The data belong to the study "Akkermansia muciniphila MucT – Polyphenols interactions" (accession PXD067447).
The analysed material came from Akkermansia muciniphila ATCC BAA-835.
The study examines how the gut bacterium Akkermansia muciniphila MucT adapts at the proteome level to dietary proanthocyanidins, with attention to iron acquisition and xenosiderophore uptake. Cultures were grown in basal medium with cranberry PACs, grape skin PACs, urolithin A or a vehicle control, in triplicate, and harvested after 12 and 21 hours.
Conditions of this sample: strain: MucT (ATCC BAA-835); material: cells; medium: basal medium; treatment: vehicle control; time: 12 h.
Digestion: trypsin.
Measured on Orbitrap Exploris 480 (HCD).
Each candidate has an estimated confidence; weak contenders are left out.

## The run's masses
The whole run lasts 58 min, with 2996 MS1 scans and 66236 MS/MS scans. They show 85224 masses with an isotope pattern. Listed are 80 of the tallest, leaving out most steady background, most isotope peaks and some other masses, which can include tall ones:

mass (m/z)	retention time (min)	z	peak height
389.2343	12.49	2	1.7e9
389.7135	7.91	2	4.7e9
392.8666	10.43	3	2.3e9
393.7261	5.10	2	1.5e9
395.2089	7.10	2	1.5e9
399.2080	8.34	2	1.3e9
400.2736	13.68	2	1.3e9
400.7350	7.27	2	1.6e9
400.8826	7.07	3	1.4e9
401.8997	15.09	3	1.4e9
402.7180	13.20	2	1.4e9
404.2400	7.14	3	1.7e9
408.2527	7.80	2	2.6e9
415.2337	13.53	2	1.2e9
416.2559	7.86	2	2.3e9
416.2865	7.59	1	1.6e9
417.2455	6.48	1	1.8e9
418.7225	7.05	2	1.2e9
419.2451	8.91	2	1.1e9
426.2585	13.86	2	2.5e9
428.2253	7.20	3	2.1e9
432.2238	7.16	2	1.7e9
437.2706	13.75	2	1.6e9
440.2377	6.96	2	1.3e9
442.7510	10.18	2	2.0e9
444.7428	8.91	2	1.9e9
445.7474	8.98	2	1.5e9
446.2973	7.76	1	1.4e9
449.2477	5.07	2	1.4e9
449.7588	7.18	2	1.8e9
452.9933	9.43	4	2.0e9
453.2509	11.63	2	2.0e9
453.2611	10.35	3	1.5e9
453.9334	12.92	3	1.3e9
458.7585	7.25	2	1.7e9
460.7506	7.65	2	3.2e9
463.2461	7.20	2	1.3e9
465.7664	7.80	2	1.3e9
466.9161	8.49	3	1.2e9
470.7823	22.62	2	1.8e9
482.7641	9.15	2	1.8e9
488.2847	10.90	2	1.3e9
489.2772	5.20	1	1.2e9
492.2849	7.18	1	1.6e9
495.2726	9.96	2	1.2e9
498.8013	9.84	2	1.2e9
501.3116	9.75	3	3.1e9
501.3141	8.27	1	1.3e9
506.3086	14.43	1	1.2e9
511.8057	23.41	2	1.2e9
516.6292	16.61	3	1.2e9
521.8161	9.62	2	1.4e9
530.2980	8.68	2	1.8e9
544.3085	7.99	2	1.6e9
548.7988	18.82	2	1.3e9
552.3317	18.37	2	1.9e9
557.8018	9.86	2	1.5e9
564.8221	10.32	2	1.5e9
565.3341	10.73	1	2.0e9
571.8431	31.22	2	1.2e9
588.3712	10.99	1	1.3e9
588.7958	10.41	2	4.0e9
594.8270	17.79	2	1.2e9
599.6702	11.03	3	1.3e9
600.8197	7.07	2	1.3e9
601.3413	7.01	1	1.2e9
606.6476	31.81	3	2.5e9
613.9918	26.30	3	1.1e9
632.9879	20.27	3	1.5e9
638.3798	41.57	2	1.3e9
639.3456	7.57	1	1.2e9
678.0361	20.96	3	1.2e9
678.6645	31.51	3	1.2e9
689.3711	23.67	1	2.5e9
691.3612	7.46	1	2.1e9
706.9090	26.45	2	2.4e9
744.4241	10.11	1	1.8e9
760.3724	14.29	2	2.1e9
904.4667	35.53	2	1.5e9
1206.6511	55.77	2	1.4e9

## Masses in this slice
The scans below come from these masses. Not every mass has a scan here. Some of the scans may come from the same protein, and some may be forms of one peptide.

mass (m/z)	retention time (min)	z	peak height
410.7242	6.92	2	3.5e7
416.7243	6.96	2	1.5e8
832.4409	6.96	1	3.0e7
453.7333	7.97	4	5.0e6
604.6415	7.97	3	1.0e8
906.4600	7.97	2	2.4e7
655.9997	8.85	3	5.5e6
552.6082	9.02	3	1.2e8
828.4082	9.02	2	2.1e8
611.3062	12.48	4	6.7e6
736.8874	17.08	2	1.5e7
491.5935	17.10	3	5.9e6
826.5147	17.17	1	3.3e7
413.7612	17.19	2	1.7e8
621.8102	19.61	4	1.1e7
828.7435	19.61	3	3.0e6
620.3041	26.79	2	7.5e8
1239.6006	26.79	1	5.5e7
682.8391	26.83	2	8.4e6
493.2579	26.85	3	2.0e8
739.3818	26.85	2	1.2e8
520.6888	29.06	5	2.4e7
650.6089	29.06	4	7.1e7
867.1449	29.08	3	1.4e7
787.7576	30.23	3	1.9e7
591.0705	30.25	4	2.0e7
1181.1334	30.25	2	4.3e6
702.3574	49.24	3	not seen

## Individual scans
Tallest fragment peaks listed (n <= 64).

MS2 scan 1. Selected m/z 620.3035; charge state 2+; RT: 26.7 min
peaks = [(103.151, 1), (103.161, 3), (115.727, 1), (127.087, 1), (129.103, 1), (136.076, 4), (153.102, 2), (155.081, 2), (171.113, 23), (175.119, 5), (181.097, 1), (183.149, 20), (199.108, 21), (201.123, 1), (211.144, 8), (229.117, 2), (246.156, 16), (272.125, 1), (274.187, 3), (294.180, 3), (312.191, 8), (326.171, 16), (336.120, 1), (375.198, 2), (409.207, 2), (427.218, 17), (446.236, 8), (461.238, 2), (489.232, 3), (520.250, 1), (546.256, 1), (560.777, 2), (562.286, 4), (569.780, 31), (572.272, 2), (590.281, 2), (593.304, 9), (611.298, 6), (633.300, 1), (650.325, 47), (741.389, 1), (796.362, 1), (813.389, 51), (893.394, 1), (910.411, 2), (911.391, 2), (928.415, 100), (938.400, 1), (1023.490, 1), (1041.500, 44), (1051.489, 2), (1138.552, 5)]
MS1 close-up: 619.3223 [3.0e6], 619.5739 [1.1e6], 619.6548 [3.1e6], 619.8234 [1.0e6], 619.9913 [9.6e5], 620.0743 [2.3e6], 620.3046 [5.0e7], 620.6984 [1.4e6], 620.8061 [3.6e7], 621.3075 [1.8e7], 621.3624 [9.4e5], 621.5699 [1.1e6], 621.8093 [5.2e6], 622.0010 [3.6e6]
Ranked matches:
- TPIDYGFAEAR (confident)
Protein: Small ribosomal subunit protein uS3 (rpsC, B2UMT3)
Marked peaks:
928.415: y8
813.389: y7
650.325: y6
1041.500: y9
569.780: y10^2
171.113: a2
199.108: b2
183.149: internal PI-CO
427.218: b4
326.171: internal PID
246.156: y2
593.304: y5
446.236: y4
211.144: internal PI
312.191: b3
611.298: precursor-H2O^2
175.119: y1
1138.552: y10
136.076: imm. Y
562.286: a5
294.180: b3-H2O
489.232: internal PIDY
590.281: b5
375.198: y3
229.117: internal ID
911.391: y8-NH3
910.411: y8-H2O
572.272: b5-H2O
560.777: y10-H2O^2
409.207: b4-H2O
181.097: b2-H2O
796.362: y7-NH3
201.123: internal ID-CO
272.125: internal AEA
546.256: internal PIDYG
336.120: internal DYG
633.300: y6-NH3
1023.490: y9-H2O

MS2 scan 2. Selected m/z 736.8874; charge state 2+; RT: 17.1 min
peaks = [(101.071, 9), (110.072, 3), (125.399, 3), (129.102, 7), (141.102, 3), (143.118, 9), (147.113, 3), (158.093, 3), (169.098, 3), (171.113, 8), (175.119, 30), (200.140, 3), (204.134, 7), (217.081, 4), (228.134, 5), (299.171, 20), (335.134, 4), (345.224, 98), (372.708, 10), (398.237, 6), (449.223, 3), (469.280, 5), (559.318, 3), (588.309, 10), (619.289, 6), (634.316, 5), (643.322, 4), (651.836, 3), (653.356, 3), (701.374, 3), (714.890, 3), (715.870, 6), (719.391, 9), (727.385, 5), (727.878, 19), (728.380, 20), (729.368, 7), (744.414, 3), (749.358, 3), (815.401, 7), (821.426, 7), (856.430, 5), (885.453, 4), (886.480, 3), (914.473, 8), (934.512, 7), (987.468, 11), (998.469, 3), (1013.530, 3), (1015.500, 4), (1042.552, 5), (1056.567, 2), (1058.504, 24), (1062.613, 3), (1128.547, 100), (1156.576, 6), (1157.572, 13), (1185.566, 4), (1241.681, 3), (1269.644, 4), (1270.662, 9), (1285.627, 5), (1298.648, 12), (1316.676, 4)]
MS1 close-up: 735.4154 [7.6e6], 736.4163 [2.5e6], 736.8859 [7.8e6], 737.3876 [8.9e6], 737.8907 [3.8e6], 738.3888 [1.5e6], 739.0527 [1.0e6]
Ranked matches:
- AVQVAMERGADGIR (confident)
Protein: Small ribosomal subunit protein uS3 (rpsC, B2UMT3)
Marked peaks:
1128.547: b11
345.224: y3
175.119: y1
1058.504: y10-NH3
299.171: b3
728.380: precursor-NH3^2
727.878: precursor-H2O^2
1157.572: y11-NH3
1298.648: b13
987.468: y9-NH3
372.708: y7^2
588.309: y6
1270.662: a13
101.071: imm. Q
143.118: a2
171.113: b2
729.368: b7
398.237: b4
1156.576: y11-H2O
727.385: y7-NH3
856.430: y8-NH3
228.134: internal VQ
1285.627: y12-NH3
469.280: b5
1185.566: b12
885.453: b8
643.322: y12-NH3^2
651.836: y12^2
200.140: internal VQ-CO
1013.530: b10
744.414: y7
701.374: y13^2
158.093: y1-NH3

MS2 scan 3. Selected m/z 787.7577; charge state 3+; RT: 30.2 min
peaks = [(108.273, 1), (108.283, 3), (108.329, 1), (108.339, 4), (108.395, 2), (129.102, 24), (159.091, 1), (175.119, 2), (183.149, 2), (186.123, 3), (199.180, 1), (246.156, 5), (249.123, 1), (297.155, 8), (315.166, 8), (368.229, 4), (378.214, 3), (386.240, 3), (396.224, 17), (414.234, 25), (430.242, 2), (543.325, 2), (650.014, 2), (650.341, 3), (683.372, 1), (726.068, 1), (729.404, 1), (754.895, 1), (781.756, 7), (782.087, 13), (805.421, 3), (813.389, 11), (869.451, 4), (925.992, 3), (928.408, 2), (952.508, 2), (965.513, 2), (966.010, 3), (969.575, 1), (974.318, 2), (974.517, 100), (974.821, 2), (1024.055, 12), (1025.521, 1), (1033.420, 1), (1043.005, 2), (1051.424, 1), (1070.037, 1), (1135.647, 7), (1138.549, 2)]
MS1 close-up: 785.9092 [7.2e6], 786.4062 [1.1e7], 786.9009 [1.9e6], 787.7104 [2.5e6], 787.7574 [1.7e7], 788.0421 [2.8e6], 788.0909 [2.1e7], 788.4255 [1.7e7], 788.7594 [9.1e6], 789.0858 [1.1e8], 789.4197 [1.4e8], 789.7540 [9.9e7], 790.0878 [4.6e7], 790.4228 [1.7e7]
Against scan 1, this peptide measures about 1121.66 Da heavier. Recurring here: that scan's y1, y2, y7, y8 and y10.
Ranked matches:
- EGKVPLQTLRTPIDYGFAEAR (confident)
Protein: Small ribosomal subunit protein uS3 (rpsC, B2UMT3)
Marked peaks:
974.517: y17^2
414.234: b4
396.224: b4-H2O
782.087: precursor-NH3^3
1024.055: y18^2
813.389: y7
315.166: b3
297.155: y5^2
781.756: precursor-H2O^3
246.156: y2
869.451: y15^2
966.010: y17-NH3^2
386.240: a4
925.992: y16^2
186.123: internal GK
805.421: y14^2
965.513: y17-H2O^2
1138.549: y10
175.119: y1
928.408: y8
754.895: y13^2

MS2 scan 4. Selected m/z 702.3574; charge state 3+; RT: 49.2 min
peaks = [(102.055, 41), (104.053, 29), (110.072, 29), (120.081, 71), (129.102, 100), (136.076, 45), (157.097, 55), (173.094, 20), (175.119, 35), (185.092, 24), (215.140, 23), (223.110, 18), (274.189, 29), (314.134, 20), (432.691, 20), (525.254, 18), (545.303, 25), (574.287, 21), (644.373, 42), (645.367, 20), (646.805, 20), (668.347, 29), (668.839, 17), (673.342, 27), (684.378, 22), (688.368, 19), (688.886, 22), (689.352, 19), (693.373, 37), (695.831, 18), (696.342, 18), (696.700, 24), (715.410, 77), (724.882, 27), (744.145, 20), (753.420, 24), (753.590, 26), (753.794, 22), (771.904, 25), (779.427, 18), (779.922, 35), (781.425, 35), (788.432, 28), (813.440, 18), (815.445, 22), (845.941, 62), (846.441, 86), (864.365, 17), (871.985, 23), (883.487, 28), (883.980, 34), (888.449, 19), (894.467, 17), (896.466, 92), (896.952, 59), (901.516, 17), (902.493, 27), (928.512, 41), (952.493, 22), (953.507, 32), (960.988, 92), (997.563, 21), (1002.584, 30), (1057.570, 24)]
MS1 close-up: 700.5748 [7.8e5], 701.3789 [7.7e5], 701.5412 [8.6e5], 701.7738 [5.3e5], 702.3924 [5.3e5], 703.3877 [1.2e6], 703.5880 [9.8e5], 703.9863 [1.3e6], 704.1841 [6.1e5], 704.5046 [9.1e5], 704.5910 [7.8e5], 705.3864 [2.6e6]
Ranked matches: none found

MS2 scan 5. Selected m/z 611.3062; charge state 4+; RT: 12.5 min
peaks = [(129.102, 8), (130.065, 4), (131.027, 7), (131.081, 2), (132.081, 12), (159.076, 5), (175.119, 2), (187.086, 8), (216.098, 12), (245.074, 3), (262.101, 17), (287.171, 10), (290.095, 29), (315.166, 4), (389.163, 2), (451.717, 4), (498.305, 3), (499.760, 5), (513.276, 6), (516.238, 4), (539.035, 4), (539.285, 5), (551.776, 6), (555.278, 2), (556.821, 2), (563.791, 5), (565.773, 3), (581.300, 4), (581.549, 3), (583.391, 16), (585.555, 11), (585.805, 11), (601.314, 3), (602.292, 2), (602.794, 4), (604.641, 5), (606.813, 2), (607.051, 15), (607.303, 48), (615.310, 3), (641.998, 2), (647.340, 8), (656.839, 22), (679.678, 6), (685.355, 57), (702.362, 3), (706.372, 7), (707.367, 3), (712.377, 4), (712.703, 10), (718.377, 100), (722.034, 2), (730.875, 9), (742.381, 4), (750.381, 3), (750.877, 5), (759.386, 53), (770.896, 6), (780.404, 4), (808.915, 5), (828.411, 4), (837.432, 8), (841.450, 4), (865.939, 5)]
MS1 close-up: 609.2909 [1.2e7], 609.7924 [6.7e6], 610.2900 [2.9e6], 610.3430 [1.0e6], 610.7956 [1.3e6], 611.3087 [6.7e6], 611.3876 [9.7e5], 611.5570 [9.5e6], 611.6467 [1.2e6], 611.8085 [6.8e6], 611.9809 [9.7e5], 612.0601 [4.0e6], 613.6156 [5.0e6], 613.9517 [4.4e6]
Ranked matches:
- CWVNKRDEVVSQQNSRPSGPR (confident)
Protein: Small ribosomal subunit protein uS3 (rpsC, B2UMT3)
Marked peaks:
718.377: y19^3
685.355: y18^3
607.303: y11^2
290.095: b2
656.839: y12^2
262.101: a2
607.051: precursor-NH3^4
216.098: internal SQ
585.555: y20^4
585.805: y20^4 iso1
647.340: y17^3
706.372: y13^2
770.896: y14^2
513.276: y5
563.791: y10^2
539.285: y19^4 iso1
604.641: y16^3
499.760: y9^2
451.717: b7^2
780.404: y20^3
828.411: y15^2
315.166: internal VSQ
539.035: y19^4
516.238: b8^2
615.310: b10^2
565.773: b9^2
389.163: b3
175.119: y1
555.278: y10-NH3^2

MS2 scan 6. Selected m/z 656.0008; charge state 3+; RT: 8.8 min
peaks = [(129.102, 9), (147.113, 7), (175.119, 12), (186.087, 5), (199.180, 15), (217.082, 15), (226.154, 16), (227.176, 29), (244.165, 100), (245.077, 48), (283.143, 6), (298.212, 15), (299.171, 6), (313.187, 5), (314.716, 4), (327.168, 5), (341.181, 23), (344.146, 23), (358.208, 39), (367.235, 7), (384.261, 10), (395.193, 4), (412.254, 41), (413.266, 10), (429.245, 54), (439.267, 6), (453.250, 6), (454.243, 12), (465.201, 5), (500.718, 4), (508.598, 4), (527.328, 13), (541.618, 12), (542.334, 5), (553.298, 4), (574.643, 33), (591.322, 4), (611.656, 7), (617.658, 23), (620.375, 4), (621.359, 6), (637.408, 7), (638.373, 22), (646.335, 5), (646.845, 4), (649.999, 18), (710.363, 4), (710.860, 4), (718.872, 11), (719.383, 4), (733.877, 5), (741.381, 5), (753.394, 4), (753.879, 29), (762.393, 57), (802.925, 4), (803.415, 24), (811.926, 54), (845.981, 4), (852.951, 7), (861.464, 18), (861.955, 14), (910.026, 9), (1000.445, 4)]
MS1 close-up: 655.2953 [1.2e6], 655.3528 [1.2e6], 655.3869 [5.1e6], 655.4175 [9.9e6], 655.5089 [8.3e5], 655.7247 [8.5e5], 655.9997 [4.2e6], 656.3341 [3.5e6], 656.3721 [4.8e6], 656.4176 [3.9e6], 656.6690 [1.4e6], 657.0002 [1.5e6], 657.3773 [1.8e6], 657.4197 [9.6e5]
Ranked matches:
- DEVVSQQNSRPSGPRGPR (probable)
Protein: Small ribosomal subunit protein uS3 (rpsC, B2UMT3)
Marked peaks:
762.393: y14^2
811.926: y15^2
245.077: b2
574.643: y16^3
753.879: y14-NH3^2
803.415: y15-NH3^2
617.658: y17^3
344.146: b3
649.999: precursor-H2O^3
861.464: y16^2
217.082: a2
541.618: y15^3
175.119: y1
718.872: y13^2
852.951: y16-NH3^2
646.335: y12-NH3^2
710.860: y13-NH3^2 iso1
710.363: y13-NH3^2
802.925: y15-H2O^2
753.394: y14-H2O^2

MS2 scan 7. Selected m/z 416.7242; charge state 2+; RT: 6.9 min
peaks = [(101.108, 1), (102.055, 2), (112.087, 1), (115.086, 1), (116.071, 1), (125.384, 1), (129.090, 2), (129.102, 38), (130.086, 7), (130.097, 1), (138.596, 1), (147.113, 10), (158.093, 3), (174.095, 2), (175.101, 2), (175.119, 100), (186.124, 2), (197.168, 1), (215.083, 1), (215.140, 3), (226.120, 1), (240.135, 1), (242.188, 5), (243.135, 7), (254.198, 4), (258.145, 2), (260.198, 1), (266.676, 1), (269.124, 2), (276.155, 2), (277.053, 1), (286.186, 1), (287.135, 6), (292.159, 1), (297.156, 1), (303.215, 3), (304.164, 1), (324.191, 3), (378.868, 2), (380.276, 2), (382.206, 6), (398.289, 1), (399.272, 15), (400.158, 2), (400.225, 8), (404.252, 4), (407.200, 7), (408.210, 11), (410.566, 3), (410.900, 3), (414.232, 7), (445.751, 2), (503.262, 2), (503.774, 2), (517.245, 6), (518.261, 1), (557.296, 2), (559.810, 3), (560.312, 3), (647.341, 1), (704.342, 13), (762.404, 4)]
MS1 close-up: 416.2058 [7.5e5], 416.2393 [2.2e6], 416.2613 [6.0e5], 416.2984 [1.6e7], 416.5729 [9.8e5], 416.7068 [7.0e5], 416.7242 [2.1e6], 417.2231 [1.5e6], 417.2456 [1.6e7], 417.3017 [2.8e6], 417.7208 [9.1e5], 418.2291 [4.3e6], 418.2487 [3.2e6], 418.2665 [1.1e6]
Ranked matches:
- KGEEIEK (probable)
Protein: Small ribosomal subunit protein uS3 (rpsC, B2UMT3)
Marked peaks:
129.102: y1-H2O
704.342: y6
408.210: precursor-NH3^2
147.113: y1
130.086: y1-NH3
258.145: y2-H2O
186.124: b2
276.155: y2
102.055: imm. E
557.296: b5
101.108: a1
297.156: b3-H2O

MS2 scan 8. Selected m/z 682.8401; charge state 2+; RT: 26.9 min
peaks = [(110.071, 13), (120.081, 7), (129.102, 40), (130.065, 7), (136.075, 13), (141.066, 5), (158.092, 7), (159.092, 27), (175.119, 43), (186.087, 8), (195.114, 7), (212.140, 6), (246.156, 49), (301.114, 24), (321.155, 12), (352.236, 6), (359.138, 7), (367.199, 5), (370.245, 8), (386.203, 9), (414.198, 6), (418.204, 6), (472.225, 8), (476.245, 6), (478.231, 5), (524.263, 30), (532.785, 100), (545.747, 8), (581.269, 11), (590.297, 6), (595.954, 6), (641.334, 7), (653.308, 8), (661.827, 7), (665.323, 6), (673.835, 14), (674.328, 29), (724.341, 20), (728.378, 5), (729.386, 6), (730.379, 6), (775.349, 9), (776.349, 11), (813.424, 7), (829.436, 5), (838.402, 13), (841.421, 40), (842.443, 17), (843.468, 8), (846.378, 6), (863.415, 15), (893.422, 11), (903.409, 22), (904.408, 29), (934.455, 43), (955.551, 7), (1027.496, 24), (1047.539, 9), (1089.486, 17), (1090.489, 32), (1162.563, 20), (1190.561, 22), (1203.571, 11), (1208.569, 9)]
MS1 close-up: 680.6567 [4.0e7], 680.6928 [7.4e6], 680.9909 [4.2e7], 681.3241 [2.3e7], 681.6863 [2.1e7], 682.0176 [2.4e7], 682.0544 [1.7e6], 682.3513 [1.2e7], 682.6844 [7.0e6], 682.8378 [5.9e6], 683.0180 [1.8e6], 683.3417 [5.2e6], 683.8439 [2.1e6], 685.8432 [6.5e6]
Ranked matches:
- GGADIARAEWYR (confident)
Protein: Small ribosomal subunit protein uS3 (rpsC, B2UMT3)
Marked peaks:
532.785: y8^2
934.455: y7-NH3
175.119: y1
841.421: b9
524.263: y3
674.328: precursor-NH3^2
159.092: imm. W
301.114: b4
1027.496: b10
1190.561: b11
1162.563: y9-NH3
724.341: y5
863.415: y6-NH3
673.835: precursor-H2O^2
136.075: imm. Y
321.155: y2-NH3
386.203: a5
1047.539: y8-NH3
653.308: y4
186.087: b3
641.334: b7
158.092: a3
813.424: a9
590.297: y9^2
414.198: b5
476.245: y7^2

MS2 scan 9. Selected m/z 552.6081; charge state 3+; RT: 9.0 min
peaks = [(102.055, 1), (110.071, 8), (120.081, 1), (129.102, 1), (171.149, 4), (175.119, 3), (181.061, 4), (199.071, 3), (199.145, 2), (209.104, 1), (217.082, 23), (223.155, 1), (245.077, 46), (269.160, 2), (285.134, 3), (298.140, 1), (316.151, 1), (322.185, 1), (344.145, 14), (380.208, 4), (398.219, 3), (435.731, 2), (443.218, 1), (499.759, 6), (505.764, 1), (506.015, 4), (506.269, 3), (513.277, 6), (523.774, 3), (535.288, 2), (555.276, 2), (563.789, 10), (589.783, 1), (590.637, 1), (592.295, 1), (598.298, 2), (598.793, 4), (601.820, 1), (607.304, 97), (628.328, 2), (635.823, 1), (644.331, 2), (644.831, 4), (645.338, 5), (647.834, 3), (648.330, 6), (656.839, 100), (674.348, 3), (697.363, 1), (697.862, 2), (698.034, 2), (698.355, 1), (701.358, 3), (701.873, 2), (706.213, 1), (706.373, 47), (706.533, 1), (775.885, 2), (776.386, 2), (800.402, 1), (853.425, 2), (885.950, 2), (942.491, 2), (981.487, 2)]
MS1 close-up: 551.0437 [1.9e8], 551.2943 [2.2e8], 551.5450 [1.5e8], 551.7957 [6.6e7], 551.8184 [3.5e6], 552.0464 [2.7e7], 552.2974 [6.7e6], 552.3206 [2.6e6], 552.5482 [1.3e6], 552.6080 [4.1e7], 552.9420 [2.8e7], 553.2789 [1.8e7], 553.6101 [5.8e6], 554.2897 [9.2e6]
Relative to scan 6, the neutral mass is about 310.18 Da lighter. Recurring here: that scan's b2, b3 and y1. Shifted by that mass, divided by the ion's charge: that scan's y13^2 to 563.789 (y10^2 here), y14^2 to 607.304 (y11^2 here), y15^2 to 656.839 (y12^2 here), y16^2 to 706.373 (y13^2 here).
Ranked matches:
- DEVVSQQNSRPSGPR (confident)
Protein: Small ribosomal subunit protein uS3 (rpsC, B2UMT3)
Marked peaks:
656.839: y12^2
607.304: y11^2
706.373: y13^2
245.077: b2
217.082: a2
344.145: b3
563.789: y10^2
499.759: y9^2
513.277: y5
648.330: y12-NH3^2
598.793: y11-NH3^2
171.149: internal VV-CO
647.834: y12-H2O^2
398.219: y4-H2O
175.119: y1
598.298: y11-H2O^2
981.487: y9-NH3
555.276: y10-NH3^2
435.731: y8^2
199.145: internal VV
853.425: y8-NH3
697.862: y13-NH3^2
316.151: a3
697.363: y13-H2O^2
443.218: b4
102.055: imm. E

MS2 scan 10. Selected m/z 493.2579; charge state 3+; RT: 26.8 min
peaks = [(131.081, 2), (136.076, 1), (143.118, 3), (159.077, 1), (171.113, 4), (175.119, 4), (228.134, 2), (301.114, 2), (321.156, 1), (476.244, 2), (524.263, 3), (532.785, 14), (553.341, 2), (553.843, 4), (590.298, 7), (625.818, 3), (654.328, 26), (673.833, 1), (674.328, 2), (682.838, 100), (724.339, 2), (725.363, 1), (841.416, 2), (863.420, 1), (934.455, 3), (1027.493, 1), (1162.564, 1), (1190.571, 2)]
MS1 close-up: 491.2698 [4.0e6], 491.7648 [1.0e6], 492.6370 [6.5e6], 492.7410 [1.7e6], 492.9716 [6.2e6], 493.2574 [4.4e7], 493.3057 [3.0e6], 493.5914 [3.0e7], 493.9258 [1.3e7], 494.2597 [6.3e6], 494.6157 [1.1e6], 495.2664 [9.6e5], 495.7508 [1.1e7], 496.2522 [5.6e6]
Against scan 8, the neutral mass is about 113.09 Da heavier. The two peak together, so the shorter may have broken off the longer in the ion source. Shared peaks include that scan's y1, y3, y5, y7^2, y8^2 and y9^2.
Ranked matches:
- LGGADIARAEWYR (confident)
Protein: Small ribosomal subunit protein uS3 (rpsC, B2UMT3)
Marked peaks:
682.838: y12^2
654.328: y11^2
532.785: y8^2
590.298: y9^2
171.113: b2
175.119: y1
625.818: y10^2
934.455: y7-NH3
524.263: y3
143.118: a2
674.328: y12-NH3^2
476.244: y7^2
724.339: y5
301.114: internal GGAD
228.134: b3
1162.564: y9-NH3
673.833: y12-H2O^2
863.420: y6-NH3
321.156: y2-NH3
136.076: imm. Y

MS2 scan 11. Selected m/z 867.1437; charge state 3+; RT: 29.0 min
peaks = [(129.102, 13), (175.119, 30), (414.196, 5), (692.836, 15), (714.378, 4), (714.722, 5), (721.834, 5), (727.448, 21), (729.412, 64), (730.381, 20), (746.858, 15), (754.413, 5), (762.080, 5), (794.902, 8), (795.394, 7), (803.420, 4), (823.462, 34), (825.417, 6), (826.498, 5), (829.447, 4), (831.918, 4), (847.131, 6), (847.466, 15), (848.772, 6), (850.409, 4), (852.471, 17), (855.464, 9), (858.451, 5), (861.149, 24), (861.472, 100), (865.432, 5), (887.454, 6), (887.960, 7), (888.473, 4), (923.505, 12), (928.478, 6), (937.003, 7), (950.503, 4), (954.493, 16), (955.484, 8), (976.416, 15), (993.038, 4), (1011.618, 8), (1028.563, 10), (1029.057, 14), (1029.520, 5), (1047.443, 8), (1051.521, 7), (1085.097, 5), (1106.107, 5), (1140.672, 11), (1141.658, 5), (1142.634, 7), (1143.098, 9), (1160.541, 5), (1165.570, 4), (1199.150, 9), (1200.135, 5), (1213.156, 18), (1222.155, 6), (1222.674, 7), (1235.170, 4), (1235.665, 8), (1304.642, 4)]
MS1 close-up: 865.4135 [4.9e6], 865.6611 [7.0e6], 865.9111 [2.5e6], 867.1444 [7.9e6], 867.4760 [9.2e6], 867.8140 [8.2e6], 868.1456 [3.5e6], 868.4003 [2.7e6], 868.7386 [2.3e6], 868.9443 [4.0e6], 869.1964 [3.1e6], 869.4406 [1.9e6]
Ranked matches:
- LGGADIARAEWYREGKVPLQTLR (probable)
Protein: Small ribosomal subunit protein uS3 (rpsC, B2UMT3)
Marked peaks:
861.472: precursor-NH3^3
823.462: y13^2
175.119: y1
861.149: precursor-H2O^3
727.448: y6
730.381: b13^2
1213.156: b22^2
954.493: b10
1029.057: y17-NH3^2 iso1
923.505: y15^2
1140.672: y10
1028.563: y17-NH3^2
794.902: b14^2
1011.618: y9
1235.665: y22-NH3^2 iso1
1142.634: y19-NH3^2
887.960: b16^2 iso1
937.003: b17^2
928.478: b17-NH3^2
887.454: b16^2
414.196: b5
826.498: y7
754.413: b8
1106.107: b20^2
1085.097: y18-NH3^2
993.038: y16-NH3^2
1235.170: y22-NH3^2
829.447: y22^3

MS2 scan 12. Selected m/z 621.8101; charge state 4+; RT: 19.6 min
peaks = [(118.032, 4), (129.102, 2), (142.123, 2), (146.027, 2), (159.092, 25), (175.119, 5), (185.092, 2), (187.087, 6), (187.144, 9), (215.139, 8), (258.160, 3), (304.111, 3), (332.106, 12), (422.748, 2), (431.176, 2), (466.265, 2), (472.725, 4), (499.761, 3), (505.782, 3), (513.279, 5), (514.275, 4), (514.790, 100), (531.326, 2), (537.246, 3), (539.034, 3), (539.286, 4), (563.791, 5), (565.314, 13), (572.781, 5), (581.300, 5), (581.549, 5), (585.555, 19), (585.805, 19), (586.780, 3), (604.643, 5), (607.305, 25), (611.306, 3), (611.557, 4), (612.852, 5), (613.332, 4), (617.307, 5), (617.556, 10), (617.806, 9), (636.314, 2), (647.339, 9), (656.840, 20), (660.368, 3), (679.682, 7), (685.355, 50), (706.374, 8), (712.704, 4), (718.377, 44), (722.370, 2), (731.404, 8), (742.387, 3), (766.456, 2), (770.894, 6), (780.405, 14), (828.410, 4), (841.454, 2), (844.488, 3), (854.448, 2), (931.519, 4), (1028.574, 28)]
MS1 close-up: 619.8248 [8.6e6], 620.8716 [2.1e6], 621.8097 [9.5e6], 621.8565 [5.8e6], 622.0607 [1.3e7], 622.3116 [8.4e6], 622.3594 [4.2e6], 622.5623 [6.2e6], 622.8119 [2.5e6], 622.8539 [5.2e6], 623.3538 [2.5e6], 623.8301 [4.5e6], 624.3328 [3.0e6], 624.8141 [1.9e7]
Against scan 5, this peptide measures about 42.02 Da heavier. The peaks in common include scan 5's y15^2, y16^3, y17^3, y18^3, y19^3, y19^4, y20^3 and y20^4. Shifted by that mass, divided by the ion's charge: that scan's b2 to 332.106, b3 to 431.176, b7^2 to 472.725, b8^2 to 537.246, b9^2 to 586.780.
Ranked matches:
- [+42.0106]-CWVNKRDEVVSQQNSRPSGPR (confident)
Protein: Small ribosomal subunit protein uS3 (rpsC, B2UMT3)
Marked peaks:
685.355: y18^3
718.377: y19^3
159.092: imm. W
607.305: y11^2
656.840: y12^2
585.805: y20^4 iso1
585.555: y20^4
780.405: y20^3
332.106: b2
617.556: precursor-NH3^4
617.806: precursor-NH3^4 iso1
647.339: y17^3
706.374: y13^2
770.894: y14^2
604.643: y16^3
617.307: precursor-H2O^4
513.279: y5
563.791: y10^2
175.119: y1
514.275: internal NKRD
472.725: b7^2
828.410: y15^2
539.286: y19^4 iso1
118.032: a1
499.761: y9^2
539.034: y19^4
586.780: b9^2
537.246: b8^2
304.111: a2
431.176: b3
146.027: b1
636.314: b10^2
185.092: internal PS
Likely also present: ITPSLAEKLDR, charge 2, m/z 621.86; its peaks: b2 215.139, y4 531.326, y5 660.368, y6 731.404, y7 844.488, y8 931.519, y9 1028.574

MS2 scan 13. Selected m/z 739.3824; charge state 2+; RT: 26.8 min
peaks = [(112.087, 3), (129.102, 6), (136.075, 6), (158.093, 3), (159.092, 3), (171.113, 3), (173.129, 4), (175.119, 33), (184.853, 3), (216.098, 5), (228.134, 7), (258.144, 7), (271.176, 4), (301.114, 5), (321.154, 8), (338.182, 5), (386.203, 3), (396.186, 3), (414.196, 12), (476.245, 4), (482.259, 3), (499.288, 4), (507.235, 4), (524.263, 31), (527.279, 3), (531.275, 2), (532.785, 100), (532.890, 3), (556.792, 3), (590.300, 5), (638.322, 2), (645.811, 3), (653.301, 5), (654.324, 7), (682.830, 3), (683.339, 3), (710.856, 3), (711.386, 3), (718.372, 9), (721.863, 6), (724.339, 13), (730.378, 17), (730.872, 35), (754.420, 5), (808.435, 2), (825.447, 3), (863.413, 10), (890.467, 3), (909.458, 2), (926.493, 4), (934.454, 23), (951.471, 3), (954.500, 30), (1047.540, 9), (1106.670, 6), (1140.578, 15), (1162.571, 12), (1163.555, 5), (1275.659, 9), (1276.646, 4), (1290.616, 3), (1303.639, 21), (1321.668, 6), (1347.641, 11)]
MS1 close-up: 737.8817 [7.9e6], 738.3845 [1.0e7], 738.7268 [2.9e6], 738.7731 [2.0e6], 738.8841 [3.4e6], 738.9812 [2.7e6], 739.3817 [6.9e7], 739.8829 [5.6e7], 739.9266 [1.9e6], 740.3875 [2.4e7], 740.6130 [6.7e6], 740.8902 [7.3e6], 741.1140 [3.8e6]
The same neutral mass as scan 10, at another charge and at about the same time. Recurring here: scan 10's y1, y3, y5, y7^2, y8^2, y9^2, y11^2 and y12^2.
Ranked matches:
- LGGADIARAEWYR (confident)
Protein: Small ribosomal subunit protein uS3 (rpsC, B2UMT3)
Marked peaks:
532.785: y8^2
730.872: precursor-NH3^2
175.119: y1
524.263: y3
954.500: b10
934.454: y7-NH3
1303.639: b12
730.378: precursor-H2O^2
1140.578: b11
724.339: y5
414.196: b5
1162.571: y9-NH3
1347.641: y12-NH3
863.413: y6-NH3
1047.540: y8-NH3
321.154: y2-NH3
654.324: y11^2
228.134: b3
136.075: imm. Y
301.114: internal GGAD
338.182: y2
754.420: b8
653.301: y4
590.300: y9^2
499.288: a6
507.235: y3-NH3
476.245: y7^2
527.279: b6
1290.616: y11-NH3
171.113: b2
158.093: y1-NH3
386.203: a5
112.087: imm. R-NH3
159.092: imm. W
951.471: y7
825.447: b9
396.186: b5-H2O
645.811: y11-NH3^2
682.830: y12^2
808.435: b9-NH3

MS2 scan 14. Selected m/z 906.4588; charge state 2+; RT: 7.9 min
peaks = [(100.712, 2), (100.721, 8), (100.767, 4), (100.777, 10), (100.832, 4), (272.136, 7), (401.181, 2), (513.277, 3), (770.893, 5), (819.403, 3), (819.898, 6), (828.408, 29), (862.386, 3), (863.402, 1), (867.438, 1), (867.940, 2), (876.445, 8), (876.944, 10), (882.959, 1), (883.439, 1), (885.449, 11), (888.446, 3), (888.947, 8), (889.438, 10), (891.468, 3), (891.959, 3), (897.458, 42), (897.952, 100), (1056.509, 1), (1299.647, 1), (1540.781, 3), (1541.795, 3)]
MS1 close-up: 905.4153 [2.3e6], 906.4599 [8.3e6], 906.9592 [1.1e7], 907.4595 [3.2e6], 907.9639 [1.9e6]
Compared with scan 5, this peptide measures about 630.29 Da lighter. Shared peaks include that scan's y5, y14^2 and y15^2.
Ranked matches:
- RDEVVSQQNSRPSGPR (probable)
Protein: Small ribosomal subunit protein uS3 (rpsC, B2UMT3)
Marked peaks:
897.952: precursor-NH3^2
897.458: precursor-H2O^2
828.408: y15^2
272.136: b2
819.898: y15-NH3^2
770.893: y14^2
819.403: b15^2
513.277: y5
1541.795: y14 iso1
1540.781: y14
401.181: b3
1056.509: b9
1299.647: b11

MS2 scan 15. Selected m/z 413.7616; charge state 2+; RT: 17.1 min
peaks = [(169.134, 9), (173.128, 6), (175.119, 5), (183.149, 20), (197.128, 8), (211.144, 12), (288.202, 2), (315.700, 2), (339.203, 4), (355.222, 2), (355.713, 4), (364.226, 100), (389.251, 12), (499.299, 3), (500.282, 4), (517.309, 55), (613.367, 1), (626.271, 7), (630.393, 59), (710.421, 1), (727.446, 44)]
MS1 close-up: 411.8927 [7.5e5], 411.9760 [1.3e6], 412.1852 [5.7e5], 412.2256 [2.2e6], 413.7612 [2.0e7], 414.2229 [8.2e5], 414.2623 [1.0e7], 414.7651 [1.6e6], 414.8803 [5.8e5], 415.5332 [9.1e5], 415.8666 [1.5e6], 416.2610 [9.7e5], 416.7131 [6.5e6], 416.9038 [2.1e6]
Ranked matches:
- VPLQTLR (confident)
Protein: Small ribosomal subunit protein uS3 (rpsC, B2UMT3)
Marked peaks:
364.226: y6^2
630.393: y5
517.309: y4
727.446: y6
183.149: internal PL-CO
389.251: y3
211.144: internal PL
169.134: a2
197.128: b2
175.119: y1
500.282: y4-NH3
339.203: internal PLQ
355.713: y6-NH3^2
499.299: y4-H2O
355.222: y6-H2O^2
288.202: y2
315.700: y5^2
613.367: y5-NH3
710.421: y6-NH3

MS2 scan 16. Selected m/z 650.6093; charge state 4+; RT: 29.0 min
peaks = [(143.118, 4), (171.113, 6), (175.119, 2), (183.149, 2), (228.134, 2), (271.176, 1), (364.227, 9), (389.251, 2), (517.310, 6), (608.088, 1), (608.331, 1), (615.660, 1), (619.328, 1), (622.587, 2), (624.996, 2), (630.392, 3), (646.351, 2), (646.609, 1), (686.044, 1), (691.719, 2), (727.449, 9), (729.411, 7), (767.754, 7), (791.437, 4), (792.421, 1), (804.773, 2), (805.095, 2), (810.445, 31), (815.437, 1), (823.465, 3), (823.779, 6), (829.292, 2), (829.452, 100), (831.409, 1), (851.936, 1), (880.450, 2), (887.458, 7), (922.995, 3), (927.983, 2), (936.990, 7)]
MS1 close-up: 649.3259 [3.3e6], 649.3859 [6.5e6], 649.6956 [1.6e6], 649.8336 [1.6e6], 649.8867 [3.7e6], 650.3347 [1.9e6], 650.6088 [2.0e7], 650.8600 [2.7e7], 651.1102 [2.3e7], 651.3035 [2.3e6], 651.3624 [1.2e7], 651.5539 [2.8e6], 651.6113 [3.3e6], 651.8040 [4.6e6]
Same neutral mass as scan 11, in a different charge state and at about the same time. Recurring here: that scan's b16^2, b17^2, y1, y6, y13^2 and y22^3.
Ranked matches:
- LGGADIARAEWYREGKVPLQTLR (confident)
Protein: Small ribosomal subunit protein uS3 (rpsC, B2UMT3)
Marked peaks:
829.452: y22^3
810.445: y21^3
364.227: y6^2
727.449: y6
936.990: b17^2
887.458: b16^2
767.754: y19^3
729.411: y18^3
171.113: b2
517.310: y4
791.437: y20^3
143.118: a2
630.392: y5
823.465: y13^2
175.119: y1
228.134: b3
624.996: b17^3
927.983: b17-H2O^2
646.351: precursor-NH3^4
691.719: y17^3
389.251: y3
271.176: y2-NH3

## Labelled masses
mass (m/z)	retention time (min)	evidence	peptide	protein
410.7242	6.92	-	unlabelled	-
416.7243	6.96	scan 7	KGEEIEK	rpsC
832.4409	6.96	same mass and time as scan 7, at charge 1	KGEEIEK	rpsC
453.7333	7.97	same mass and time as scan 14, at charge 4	RDEVVSQQNSRPSGPR	rpsC
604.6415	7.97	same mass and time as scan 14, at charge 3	RDEVVSQQNSRPSGPR	rpsC
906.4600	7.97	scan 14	RDEVVSQQNSRPSGPR	rpsC
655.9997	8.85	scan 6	DEVVSQQNSRPSGPRGPR	rpsC
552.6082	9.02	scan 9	DEVVSQQNSRPSGPR	rpsC
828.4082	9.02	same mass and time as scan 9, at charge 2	DEVVSQQNSRPSGPR	rpsC
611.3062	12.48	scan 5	CWVNKRDEVVSQQNSRPSGPR	rpsC
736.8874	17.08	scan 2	AVQVAMERGADGIR	rpsC
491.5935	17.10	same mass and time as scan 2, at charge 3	AVQVAMERGADGIR	rpsC
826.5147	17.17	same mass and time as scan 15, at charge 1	VPLQTLR	rpsC
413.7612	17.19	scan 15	VPLQTLR	rpsC
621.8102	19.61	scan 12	[+42.0106]-CWVNKRDEVVSQQNSRPSGPR	rpsC
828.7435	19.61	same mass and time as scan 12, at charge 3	[+42.0106]-CWVNKRDEVVSQQNSRPSGPR	rpsC
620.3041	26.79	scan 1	TPIDYGFAEAR	rpsC
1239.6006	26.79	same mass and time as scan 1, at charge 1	TPIDYGFAEAR	rpsC
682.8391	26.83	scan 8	GGADIARAEWYR	rpsC
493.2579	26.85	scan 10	LGGADIARAEWYR	rpsC
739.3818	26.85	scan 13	LGGADIARAEWYR	rpsC
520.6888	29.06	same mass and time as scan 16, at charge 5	LGGADIARAEWYREGKVPLQTLR	rpsC
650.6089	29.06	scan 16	LGGADIARAEWYREGKVPLQTLR	rpsC
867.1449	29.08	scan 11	LGGADIARAEWYREGKVPLQTLR	rpsC
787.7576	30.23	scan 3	EGKVPLQTLRTPIDYGFAEAR	rpsC
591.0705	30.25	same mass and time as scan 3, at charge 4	EGKVPLQTLRTPIDYGFAEAR	rpsC
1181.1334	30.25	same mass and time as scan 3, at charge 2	EGKVPLQTLRTPIDYGFAEAR	rpsC
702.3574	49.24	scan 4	unlabelled	-

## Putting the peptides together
- Scans 1, 2, 3, 5, 6, 7, 8, 9, 10, 11, 12, 13, 14, 15 and 16: 12 peptides of Small ribosomal subunit protein uS3 (rpsC, B2UMT3). These scans cover residues 80-86, 139-152, 159-192 and 202-225 of its 229 residues.